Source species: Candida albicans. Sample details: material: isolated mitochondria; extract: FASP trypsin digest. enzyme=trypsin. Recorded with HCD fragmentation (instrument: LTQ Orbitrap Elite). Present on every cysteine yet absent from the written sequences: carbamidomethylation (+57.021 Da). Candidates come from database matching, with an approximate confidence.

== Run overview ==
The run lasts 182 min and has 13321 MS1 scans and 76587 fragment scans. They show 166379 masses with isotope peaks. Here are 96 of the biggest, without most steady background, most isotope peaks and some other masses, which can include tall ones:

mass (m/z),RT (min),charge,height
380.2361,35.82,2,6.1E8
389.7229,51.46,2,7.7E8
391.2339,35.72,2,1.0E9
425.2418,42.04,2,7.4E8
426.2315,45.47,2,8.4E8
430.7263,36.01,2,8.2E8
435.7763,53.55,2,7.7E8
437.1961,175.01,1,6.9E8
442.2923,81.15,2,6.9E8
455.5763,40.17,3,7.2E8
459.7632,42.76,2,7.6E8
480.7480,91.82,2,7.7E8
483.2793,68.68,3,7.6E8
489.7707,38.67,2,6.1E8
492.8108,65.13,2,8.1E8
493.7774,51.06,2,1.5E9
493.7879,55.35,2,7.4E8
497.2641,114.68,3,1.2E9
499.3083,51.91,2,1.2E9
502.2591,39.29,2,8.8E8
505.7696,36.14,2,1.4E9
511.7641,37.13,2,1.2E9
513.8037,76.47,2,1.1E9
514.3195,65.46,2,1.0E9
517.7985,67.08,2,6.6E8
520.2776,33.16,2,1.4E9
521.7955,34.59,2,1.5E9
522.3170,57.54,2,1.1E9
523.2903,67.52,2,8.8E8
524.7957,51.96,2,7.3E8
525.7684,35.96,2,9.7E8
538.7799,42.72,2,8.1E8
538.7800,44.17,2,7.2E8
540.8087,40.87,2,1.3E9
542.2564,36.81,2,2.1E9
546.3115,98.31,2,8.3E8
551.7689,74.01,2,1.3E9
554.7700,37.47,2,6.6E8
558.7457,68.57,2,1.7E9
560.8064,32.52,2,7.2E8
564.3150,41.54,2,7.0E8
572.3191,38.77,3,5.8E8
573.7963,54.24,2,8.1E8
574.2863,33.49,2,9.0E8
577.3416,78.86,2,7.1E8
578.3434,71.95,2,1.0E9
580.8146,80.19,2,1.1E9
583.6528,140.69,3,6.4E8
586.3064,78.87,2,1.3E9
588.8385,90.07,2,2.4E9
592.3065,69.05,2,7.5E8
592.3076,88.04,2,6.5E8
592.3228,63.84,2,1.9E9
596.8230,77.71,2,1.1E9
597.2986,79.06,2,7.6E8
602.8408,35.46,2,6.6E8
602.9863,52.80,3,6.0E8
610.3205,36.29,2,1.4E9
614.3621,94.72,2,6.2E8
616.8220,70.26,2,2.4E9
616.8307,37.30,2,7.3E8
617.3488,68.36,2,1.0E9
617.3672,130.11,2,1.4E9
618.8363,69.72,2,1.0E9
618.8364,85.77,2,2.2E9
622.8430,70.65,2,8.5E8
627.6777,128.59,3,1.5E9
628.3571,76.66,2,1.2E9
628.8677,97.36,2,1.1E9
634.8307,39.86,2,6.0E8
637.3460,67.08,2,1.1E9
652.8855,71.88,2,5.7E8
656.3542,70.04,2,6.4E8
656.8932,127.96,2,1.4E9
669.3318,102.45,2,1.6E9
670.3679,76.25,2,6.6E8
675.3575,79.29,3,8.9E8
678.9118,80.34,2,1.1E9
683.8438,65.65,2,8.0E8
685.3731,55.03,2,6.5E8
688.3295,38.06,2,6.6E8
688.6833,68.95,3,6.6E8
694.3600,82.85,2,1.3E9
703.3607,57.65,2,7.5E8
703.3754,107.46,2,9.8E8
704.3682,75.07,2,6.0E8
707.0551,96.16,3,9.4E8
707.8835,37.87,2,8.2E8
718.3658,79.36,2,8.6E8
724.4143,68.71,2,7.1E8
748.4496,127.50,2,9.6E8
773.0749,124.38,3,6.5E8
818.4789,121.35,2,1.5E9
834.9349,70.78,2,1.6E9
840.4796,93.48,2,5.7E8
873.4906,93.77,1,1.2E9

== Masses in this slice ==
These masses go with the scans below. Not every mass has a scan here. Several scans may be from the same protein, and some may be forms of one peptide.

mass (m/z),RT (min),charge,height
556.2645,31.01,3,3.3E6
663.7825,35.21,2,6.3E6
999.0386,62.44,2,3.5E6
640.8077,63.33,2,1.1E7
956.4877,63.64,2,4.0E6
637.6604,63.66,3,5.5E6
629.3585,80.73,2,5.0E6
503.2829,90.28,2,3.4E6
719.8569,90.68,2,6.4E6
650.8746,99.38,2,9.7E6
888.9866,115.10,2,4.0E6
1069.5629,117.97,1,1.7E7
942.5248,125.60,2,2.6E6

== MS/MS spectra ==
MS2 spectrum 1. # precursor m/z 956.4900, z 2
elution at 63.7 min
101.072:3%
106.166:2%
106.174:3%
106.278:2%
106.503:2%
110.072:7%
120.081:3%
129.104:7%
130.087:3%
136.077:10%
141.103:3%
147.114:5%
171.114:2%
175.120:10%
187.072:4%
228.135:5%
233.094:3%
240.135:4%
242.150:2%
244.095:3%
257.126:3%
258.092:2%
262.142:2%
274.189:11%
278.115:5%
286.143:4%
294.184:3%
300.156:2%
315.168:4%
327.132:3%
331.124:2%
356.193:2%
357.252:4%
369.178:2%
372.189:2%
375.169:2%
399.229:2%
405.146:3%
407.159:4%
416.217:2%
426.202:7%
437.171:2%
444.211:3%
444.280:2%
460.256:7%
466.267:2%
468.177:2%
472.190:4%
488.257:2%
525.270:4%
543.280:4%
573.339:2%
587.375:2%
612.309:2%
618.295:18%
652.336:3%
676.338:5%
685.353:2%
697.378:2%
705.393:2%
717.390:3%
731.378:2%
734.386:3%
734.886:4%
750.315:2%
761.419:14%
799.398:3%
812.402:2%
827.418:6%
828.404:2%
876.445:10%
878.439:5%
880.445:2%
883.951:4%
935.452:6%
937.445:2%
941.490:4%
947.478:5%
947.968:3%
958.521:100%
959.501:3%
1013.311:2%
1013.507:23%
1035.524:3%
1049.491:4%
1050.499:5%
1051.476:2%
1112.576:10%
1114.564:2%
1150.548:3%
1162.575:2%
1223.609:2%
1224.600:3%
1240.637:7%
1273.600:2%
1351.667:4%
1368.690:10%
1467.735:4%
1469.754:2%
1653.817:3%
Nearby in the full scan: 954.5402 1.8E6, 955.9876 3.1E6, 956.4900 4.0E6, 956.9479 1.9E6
Fragment annotation: y1 +R 175.120, y2 +V 274.189, y4 +GE 460.256, y5 +I 573.339, y7 +ST 761.419, y8 +D 876.445, y9 +H 1013.507, y10 +V 1112.576, y11 +Q 1240.637, y12 +Q 1368.690, y13 2+ +V 734.386, y15 +GE 1653.817, y15 2+ 827.418, y16 2+ +I 883.951, b4 315.168, b5 +E 444.211, b6 +V 543.280, b8 +QQ 799.398, b10 +VH 1035.524, b11 +D 1150.548, y11-NH3 1223.609, y11-NH3 2+ 612.309, y12-NH3 1351.667, y12-NH3 2+ 676.338, b3-H2O 240.135, b5-H2O 426.202, b6-H2O 525.270, a5 416.217, p-NH3 2+ 947.478, internal-GEV 286.143, internal-IGE 300.156, internal-VQQ 356.193, immonium Q 101.072, immonium H 110.072, y13 2+ iso1 734.886
First choice: GSIGEVQQVHDSTIGEVR isolated at M+1, almost certain

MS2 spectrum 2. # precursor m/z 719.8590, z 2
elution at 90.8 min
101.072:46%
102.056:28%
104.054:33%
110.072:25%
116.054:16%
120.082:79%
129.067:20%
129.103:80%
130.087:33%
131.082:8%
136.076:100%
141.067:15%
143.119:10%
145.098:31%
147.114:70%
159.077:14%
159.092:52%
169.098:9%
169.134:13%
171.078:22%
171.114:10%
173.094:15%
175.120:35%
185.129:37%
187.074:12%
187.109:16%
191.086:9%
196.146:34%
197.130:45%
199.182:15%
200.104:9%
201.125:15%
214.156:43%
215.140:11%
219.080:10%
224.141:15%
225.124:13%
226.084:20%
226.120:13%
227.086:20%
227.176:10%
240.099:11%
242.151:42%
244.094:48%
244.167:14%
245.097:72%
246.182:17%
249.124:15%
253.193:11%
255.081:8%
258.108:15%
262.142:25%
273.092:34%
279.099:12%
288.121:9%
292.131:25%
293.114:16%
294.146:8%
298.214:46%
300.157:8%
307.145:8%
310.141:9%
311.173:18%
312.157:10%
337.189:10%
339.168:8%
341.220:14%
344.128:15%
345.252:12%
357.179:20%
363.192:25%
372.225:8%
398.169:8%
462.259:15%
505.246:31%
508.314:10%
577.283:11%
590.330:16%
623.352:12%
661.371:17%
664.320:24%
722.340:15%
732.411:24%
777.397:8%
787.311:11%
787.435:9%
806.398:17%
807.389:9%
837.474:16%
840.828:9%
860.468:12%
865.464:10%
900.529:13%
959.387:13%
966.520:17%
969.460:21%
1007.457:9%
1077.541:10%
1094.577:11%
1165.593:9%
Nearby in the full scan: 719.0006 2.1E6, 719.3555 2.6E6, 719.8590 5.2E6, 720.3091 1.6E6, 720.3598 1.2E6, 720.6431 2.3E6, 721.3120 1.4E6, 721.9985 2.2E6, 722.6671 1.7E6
Fragment annotation: y1 +K 147.114, y2 +C 307.145, y4 +PT 505.246, y7 +GPF 806.398, y8 +Y 969.460, b2 +EN 244.094, b3 +I 357.179, y1-H2O 129.103, y1-NH3 130.087, b2-H2O 226.084, b3-H2O 339.168, a1 102.056, internal-NII 341.220, immonium F 120.082, immonium Y 136.076
First choice: ENIIYGPFPTCK, almost certain

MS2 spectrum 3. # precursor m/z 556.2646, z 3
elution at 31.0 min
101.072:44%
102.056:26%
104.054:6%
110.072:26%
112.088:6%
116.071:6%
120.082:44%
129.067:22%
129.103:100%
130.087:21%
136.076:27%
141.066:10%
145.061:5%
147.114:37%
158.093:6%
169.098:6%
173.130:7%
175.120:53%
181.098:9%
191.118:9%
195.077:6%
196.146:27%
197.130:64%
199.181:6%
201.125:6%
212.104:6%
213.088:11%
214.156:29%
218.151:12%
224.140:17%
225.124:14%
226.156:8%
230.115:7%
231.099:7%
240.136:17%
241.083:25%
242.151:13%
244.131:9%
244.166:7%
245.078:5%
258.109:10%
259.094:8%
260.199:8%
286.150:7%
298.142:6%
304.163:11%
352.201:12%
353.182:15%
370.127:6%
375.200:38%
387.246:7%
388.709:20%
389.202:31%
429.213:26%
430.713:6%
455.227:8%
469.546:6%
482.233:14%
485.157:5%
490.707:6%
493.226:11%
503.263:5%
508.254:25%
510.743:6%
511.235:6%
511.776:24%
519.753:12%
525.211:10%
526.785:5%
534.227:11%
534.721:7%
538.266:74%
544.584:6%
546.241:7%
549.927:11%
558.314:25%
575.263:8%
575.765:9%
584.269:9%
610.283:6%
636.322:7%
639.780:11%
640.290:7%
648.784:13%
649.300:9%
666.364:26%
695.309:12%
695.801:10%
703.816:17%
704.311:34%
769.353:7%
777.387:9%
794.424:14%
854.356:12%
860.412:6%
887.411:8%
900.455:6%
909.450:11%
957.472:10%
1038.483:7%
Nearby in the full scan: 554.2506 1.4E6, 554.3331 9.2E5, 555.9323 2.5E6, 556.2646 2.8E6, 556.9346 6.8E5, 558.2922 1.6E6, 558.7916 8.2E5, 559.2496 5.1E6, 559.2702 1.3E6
Fragment annotation: y1 +R 175.120, y2 +E 304.163, y3 +A 375.200, y4 +Y 538.266, y5 +K 666.364, y6 +Q 794.424, y7 +D 909.450, y7 2+ 455.227, y8 +E 1038.483, y8 2+ 519.753, y9 2+ +E 584.269, y10 2+ +E 648.784, y12 2+ +LQ 769.353, b2 +QL 242.151, y1-NH3 158.093, y2-H2O 286.150, y6-NH3 777.387, y6-H2O 2+ 388.709, y6-NH3 2+ 389.202, y8-H2O 2+ 510.743, y8-NH3 2+ 511.235, y9-H2O 2+ 575.263, y9-NH3 2+ 575.765, y10-H2O 2+ 639.780, y11-H2O 2+ 703.816, y11-NH3 2+ 704.311, b2-H2O 224.140, b2-NH3 225.124, b3-H2O 352.201, b3-NH3 353.182, b4-NH3 482.233, b5-H2O 610.283, b7-H2O 854.356, a1 101.072, a2 214.156, p-H2O 3+ 549.927, internal-QE-CO 230.115, internal-EE-CO 231.099, internal-EE-H2O 241.083, internal-ED 245.078, internal-QE 258.109, internal-EE 259.094, immonium E 102.056, immonium R-NH3 112.088, immonium Y 136.076
First choice: QLQEEEDQKYAER isolated at M+1, almost certain

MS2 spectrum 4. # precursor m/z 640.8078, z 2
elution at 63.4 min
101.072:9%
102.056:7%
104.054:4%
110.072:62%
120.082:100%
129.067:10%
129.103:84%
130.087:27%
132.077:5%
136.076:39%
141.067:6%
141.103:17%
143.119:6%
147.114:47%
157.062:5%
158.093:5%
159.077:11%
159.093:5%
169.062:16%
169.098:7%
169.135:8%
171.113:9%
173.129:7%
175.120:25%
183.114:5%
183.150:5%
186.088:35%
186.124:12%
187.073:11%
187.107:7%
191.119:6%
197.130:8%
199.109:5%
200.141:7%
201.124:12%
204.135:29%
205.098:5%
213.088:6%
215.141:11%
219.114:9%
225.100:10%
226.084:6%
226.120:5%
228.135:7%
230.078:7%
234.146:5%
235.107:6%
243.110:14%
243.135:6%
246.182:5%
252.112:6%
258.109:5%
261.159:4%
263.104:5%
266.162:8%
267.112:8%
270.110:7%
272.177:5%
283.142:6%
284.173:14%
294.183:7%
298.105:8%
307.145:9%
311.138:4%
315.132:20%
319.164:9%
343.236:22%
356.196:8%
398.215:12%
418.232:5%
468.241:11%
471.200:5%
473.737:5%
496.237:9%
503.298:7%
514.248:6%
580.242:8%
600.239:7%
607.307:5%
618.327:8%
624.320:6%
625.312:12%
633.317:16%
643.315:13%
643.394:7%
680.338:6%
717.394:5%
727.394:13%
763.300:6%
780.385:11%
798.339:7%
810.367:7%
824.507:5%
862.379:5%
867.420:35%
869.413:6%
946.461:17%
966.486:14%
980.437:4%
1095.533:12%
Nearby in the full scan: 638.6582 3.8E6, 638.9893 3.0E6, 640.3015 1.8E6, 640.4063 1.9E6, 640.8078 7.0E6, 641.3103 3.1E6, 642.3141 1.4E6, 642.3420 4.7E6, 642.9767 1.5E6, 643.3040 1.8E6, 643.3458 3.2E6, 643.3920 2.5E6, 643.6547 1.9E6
Fragment annotation: y1 +R 175.120, y5 633.317, y6 +F 780.385, y7 +S 867.420, y8 +V 966.486, y9 +E 1095.533, b2 +GQ 186.088, b3 +E 315.132, b2-NH3 169.062, b3-NH3 298.105, a2 158.093, immonium Q 101.072, immonium E 102.056, immonium F 120.082
First choice: GQEVSFGCIQR, almost certain

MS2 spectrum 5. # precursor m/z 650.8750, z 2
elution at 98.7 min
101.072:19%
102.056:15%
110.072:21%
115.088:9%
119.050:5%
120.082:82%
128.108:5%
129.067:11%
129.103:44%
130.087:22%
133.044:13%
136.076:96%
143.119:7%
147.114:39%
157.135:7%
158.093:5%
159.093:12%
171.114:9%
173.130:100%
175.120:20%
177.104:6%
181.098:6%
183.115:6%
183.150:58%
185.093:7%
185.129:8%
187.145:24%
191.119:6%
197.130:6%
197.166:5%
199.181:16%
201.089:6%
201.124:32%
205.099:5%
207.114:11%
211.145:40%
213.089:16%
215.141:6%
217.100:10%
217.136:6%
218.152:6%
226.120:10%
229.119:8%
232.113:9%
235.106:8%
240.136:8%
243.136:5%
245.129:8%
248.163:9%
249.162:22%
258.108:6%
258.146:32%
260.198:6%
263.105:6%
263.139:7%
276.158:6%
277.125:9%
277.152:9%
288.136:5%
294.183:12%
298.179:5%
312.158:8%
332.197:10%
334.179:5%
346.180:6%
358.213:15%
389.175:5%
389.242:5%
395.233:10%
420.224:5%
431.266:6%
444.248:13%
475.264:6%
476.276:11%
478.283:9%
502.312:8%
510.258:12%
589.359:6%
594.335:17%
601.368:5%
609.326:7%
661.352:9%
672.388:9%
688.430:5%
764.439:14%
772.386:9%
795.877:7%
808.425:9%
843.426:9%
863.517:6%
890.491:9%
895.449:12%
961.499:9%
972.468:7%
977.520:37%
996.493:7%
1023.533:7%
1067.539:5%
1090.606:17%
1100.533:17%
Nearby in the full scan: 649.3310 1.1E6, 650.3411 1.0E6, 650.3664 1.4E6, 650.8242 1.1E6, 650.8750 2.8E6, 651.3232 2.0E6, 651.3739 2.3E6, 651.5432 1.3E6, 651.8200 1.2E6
Fragment annotation: y1 +K 147.114, y2 +E 276.158, y3 +I 389.242, y4 +S 476.276, y5 +L 589.359, y6 +V 688.430, y8 +SD 890.491, y9 +S 977.520, y10 +L 1090.606, y11 2+ +P 594.335, b2 +LP 211.145, y1-H2O 129.103, y1-NH3 130.087, y2-H2O 258.146, a2 183.150, internal-PLS 298.179, immonium E 102.056
First choice: LPLSSDVLSIEK, almost certain
Likely also present: SLGAEAYVDFTK/2 at m/z 650.83, with b2 201.124, y2 248.163, y3 395.233, y4 510.258, y5 609.326, y7 843.426, y8 972.468, y10 1100.533

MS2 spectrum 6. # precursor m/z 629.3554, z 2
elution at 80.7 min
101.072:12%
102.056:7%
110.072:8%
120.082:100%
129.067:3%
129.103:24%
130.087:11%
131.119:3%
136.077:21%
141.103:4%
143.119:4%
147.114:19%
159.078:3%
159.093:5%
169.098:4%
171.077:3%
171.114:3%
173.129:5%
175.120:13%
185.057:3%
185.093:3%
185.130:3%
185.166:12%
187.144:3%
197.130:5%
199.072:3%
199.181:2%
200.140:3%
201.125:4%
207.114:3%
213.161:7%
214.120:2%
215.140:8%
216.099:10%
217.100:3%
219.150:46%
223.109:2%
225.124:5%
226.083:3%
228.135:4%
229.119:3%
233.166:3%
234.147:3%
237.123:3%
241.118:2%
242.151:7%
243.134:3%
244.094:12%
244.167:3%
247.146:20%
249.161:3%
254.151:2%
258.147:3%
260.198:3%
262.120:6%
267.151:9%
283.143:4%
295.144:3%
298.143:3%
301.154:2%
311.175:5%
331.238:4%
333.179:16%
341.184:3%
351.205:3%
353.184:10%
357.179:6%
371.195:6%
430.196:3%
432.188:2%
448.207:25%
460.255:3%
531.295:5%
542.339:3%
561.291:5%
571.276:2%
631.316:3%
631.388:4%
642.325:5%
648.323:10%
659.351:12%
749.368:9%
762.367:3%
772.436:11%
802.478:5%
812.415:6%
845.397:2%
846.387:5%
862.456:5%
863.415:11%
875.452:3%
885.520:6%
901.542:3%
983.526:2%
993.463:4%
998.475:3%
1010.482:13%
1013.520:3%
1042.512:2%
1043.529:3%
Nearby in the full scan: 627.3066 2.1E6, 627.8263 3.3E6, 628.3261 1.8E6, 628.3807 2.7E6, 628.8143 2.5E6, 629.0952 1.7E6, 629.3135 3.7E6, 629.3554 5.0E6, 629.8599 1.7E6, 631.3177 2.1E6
Fragment annotation: y1 +K 147.114, y2 +L 260.198, y3 +A 331.238, y7 802.478, y8 +V 901.542, b2 +NE 244.094, b3 +L 357.179, b5 +VD 571.276, y1-H2O 129.103, y1-NH3 130.087, b2-H2O 226.083, b6-H2O 2+ 341.184, a2 216.099, immonium E 102.056, a2 iso1 217.100
First choice: NELVDKIDALK, highly likely

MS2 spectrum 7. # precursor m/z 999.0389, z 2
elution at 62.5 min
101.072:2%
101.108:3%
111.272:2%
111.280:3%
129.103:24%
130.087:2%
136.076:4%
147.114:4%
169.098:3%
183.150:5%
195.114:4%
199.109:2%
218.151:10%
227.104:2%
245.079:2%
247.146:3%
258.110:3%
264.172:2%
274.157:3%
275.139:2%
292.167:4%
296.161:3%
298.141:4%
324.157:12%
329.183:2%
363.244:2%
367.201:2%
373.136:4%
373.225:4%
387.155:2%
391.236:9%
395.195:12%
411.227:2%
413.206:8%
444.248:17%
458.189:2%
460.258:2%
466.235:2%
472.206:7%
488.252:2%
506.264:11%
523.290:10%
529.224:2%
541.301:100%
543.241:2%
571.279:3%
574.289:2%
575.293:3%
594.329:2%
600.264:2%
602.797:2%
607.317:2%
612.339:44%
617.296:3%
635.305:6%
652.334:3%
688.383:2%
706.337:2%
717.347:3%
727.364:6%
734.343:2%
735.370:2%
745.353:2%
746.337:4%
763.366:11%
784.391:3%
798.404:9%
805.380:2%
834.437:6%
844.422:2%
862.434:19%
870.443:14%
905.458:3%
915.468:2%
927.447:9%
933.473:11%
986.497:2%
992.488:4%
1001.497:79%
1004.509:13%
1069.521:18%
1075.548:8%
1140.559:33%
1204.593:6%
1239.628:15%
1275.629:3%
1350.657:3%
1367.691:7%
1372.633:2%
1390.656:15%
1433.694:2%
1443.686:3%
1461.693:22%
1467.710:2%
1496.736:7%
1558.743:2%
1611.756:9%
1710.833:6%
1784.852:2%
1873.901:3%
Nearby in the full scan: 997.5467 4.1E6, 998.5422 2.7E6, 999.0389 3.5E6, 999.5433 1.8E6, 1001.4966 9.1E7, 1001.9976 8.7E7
Fragment annotation: -
First choice: unassigned

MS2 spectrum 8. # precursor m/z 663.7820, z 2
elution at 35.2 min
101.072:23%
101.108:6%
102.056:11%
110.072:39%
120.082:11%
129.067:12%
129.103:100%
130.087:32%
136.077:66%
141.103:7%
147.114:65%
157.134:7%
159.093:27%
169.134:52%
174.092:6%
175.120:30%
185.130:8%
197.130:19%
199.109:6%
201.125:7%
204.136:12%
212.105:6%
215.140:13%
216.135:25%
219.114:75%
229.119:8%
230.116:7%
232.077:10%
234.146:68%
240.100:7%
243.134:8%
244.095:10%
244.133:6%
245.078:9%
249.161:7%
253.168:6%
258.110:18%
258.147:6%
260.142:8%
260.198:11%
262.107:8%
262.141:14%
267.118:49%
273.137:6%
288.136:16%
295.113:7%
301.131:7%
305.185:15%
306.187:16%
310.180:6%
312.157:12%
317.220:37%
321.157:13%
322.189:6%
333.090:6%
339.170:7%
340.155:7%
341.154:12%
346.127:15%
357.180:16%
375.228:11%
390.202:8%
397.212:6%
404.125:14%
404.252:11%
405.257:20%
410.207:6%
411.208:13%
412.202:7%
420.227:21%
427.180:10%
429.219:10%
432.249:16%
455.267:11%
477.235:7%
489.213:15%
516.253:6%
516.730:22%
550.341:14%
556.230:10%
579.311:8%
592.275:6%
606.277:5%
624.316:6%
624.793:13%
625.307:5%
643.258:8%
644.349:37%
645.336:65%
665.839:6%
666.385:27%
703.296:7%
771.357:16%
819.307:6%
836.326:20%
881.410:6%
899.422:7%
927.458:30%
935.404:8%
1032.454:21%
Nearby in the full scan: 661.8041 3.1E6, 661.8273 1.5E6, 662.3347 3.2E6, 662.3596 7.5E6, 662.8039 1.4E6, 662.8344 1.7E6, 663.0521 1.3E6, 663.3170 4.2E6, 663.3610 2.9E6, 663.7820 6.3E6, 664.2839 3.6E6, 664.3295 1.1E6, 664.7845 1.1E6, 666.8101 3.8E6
Fragment annotation: y2 +QD 262.107, y3 +K 390.202, y4 +S 477.235, y5 +E 606.277, y7 +DD 836.326, y8 +V 935.404, y9 +P 1032.454, y9 2+ 516.730, b2 +YM 295.113, y2-H2O 244.095, y2-NH3 245.078, y6-H2O 703.296, y7-NH3 819.307, a2 267.118, immonium Q 101.072, immonium K 101.108, immonium E 102.056, immonium Y 136.077
First choice: YMPVDDESKQD, almost certain

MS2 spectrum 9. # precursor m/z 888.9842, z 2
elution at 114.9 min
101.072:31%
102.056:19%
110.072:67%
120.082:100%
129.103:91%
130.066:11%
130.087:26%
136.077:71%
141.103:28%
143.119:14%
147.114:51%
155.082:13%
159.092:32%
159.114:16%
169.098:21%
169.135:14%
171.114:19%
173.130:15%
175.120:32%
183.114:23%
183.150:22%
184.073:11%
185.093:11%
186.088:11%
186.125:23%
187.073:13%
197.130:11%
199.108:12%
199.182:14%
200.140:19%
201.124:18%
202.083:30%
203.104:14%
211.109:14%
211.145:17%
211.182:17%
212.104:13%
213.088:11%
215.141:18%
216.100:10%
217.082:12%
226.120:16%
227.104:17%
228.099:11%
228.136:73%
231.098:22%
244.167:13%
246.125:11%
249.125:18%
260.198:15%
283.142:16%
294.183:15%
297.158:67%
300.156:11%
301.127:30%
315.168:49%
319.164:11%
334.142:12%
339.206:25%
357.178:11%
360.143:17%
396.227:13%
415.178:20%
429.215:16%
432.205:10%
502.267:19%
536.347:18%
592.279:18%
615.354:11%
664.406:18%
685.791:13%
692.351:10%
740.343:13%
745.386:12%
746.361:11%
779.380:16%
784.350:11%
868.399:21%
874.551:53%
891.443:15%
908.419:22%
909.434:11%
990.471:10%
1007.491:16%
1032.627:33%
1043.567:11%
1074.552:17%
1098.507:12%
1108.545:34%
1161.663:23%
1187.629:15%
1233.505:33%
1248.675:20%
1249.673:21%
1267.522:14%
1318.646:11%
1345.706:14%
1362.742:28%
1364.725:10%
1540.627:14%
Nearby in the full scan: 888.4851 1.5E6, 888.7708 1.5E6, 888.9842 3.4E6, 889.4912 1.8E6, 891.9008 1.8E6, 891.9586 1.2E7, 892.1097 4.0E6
Fragment annotation: y1 +K 147.114, y2 +L 260.198, y4 +YL 536.347, y5 +Q 664.406, y7 +PI 874.551, y9 +GT 1032.627, y10 +E 1161.663, y12 +NS 1362.742, b2 +LN 228.136, b3 +S 315.168, y1-H2O 129.103, y1-NH3 130.087, y12-NH3 1345.706, b2-NH3 211.109, b3-H2O 297.158, b4-H2O 396.227, b8-NH3 784.350, a2 200.140, internal-PIQ 339.206, internal-PIQY 502.267, internal-PIQYL 615.354, immonium Q 101.072, immonium E 102.056, immonium Y 136.077
First choice: LNSVNSEGTPIQYLLK isolated at M+1, almost certain

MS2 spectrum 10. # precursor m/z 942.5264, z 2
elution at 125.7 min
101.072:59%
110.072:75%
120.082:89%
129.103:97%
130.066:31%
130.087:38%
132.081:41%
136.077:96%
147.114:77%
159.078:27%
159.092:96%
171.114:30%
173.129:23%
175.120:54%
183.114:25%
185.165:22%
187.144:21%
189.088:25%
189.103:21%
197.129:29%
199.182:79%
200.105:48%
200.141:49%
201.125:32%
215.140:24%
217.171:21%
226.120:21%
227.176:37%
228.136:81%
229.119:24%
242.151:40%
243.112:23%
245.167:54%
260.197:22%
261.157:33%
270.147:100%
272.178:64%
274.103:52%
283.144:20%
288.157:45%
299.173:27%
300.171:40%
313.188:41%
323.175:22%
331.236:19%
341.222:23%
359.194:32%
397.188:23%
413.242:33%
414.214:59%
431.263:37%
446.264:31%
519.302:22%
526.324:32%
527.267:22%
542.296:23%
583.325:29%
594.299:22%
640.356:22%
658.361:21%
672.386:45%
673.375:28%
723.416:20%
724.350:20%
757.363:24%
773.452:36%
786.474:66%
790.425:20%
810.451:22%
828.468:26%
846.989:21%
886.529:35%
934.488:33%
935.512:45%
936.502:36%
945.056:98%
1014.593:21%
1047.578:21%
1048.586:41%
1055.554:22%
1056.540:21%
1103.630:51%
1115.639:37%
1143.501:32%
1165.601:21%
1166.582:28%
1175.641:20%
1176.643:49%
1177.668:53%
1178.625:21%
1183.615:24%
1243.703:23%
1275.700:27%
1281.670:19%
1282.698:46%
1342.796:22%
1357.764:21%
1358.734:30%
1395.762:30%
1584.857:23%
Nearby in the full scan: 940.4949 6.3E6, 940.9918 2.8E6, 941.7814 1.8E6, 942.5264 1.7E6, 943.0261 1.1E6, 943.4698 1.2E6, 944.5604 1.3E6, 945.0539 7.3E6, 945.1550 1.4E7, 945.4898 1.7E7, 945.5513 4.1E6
Fragment annotation: y1 +K 147.114, y2 +N 261.157, y4 +GL 431.263, y7 +TLQ 773.452, y8 +L 886.529, y9 +Q 1014.593, y10 +T 1115.639, y11 +Q 1243.703, y12 +N 1357.764, y14 +NL 1584.857, b2 +WL 300.171, b3 +N 414.214, y1-H2O 129.103, y1-NH3 130.087, y5-NH3 542.296, b3-NH3 397.188, a2 272.178, immonium Q 101.072, immonium W 159.092
First choice: WLNLNQTQLTLQGLNK, almost certain

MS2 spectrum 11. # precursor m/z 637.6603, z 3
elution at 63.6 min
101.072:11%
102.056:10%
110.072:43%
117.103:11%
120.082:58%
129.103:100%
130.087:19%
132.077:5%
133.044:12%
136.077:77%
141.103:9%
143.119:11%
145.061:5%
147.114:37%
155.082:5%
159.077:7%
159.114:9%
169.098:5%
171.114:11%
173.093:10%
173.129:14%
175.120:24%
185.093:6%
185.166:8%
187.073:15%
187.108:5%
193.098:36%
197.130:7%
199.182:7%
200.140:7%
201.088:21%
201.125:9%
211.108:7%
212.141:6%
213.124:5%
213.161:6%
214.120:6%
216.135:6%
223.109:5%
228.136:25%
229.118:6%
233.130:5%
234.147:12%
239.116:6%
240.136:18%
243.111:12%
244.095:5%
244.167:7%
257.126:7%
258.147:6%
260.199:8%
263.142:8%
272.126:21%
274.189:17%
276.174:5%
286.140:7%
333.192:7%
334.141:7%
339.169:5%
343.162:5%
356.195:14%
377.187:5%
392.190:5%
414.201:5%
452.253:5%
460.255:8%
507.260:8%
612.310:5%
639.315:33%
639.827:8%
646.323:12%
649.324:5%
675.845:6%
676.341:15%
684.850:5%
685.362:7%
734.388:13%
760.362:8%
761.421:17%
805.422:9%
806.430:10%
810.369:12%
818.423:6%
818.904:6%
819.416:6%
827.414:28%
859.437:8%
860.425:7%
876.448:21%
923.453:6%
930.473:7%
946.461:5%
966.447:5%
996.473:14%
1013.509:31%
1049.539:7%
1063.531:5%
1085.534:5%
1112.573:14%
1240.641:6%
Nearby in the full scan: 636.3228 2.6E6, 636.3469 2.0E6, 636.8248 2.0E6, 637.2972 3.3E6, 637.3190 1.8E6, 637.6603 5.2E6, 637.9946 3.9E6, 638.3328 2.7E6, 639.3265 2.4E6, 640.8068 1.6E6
Fragment annotation: y1 +R 175.120, y2 +V 274.189, y4 +GE 460.255, y7 +STI 761.421, y8 +D 876.448, y9 +H 1013.509, y9 2+ 507.260, y10 +V 1112.573, y11 +Q 1240.641, y12 2+ +Q 684.850, y13 2+ +V 734.388, y15 2+ +GE 827.414, b2 +GS 145.061, b3 +I 258.147, y9-NH3 996.473, y11-NH3 2+ 612.310, y12-H2O 2+ 675.845, y12-NH3 2+ 676.341, y15-H2O 2+ 818.423, y15-NH3 2+ 818.904, b3-H2O 240.136, b17-NH3 2+ 860.425, internal-GEV 286.140, internal-VQQ 356.195, immonium Q 101.072, immonium E 102.056, immonium H 110.072
First choice: GSIGEVQQVHDSTIGEVR, almost certain
Likely also present: AEAAAVNPTDWK/2 at m/z 636.82, with y1 147.114, b2 201.088, b3 272.126, y2 333.192, b4 343.162, b5 414.201, y5 646.323, y7 859.437, y8 930.473

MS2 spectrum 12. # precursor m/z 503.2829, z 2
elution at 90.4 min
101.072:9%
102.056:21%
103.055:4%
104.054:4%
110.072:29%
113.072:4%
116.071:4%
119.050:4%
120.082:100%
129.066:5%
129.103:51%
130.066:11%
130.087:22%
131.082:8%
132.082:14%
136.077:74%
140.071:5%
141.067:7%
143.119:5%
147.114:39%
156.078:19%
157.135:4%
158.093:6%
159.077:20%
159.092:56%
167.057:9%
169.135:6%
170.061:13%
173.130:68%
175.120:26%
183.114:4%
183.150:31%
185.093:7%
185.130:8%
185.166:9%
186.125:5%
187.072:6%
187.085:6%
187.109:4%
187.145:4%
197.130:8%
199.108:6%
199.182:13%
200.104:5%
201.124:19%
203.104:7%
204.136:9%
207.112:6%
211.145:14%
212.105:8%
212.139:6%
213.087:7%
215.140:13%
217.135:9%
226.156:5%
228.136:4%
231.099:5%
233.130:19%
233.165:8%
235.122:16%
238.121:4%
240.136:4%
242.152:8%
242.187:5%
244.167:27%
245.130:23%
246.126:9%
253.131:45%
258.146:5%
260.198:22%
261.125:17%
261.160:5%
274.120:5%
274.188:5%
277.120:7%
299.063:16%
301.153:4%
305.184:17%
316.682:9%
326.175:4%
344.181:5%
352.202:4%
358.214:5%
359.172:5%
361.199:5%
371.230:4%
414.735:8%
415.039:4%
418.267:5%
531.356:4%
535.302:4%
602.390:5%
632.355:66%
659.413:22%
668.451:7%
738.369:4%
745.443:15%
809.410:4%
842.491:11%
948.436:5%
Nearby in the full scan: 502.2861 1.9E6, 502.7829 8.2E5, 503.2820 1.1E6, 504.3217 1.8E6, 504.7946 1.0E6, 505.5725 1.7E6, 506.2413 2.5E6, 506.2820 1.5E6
Fragment annotation: y1 +R 175.120, y2 +V 274.188, y4 +NF 535.302, y5 +P 632.355, y5 2+ 316.682, y6 +L 745.443, y7 +P 842.491, b2 +YP 261.125, y1-NH3 158.093, a2 233.130, internal-PNF 359.172, immonium F 120.082, immonium Y 136.077
First choice: YPLPNFVR, almost certain

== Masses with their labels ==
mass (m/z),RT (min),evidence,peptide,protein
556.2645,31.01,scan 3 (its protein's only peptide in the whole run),QLQEEEDQKYAER isolated at M+1,MINDY deubiquitinase domain-containing protein (A0A1D8PIB7) (rests on one peptide)
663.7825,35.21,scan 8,YMPVDDESKQD,Uncharacterized protein (A0A1D8PEZ3)
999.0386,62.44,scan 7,unassigned,-
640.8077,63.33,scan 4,GQEVSFGCIQR,Uncharacterized protein (A0A1D8PEZ3)
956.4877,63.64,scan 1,GSIGEVQQVHDSTIGEVR isolated at M+1,SEC6
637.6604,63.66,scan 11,GSIGEVQQVHDSTIGEVR,SEC6
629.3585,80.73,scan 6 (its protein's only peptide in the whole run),NELVDKIDALK,RanBD1 domain-containing protein (A0A1D8PHF9) (rests on one peptide)
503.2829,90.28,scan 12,YPLPNFVR,SEC6
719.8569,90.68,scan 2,ENIIYGPFPTCK,Uncharacterized protein (A0A1D8PEZ3)
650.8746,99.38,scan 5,LPLSSDVLSIEK,Uncharacterized protein (A0A1D8PEZ3)
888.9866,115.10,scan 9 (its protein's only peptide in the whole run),LNSVNSEGTPIQYLLK isolated at M+1,RanBD1 domain-containing protein (A0A1D8PHF9) (rests on one peptide)
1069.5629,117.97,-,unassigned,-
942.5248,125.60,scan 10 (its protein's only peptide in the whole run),WLNLNQTQLTLQGLNK,MINDY deubiquitinase domain-containing protein (A0A1D8PIB7) (rests on one peptide)

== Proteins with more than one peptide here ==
- Scans 1, 11 and 12: 2 peptides of SNARE-binding exocyst subunit (SEC6, Q5A7K3). These scans cover residues 70-87 and 139-146 of its 819 residues.
- Scans 2, 4, 5 and 8: 4 peptides of Uncharacterized protein (CAALFM_C110890CA, A0A1D8PEZ3). These scans cover residues 39-49, 62-73, 117-128 and 268-278 of its 278 residues.
- Scans 3 and 10: 2 peptides of MINDY deubiquitinase domain-containing protein (CAALFM_C208620WA, A0A1D8PIB7). These scans cover residues 295-310 and 414-426 of its 493 residues.
- Scans 6 and 9: 2 peptides of RanBD1 domain-containing protein (CAALFM_C205530CA, A0A1D8PHF9). These scans cover residues 347-362 and 370-380 of its 385 residues.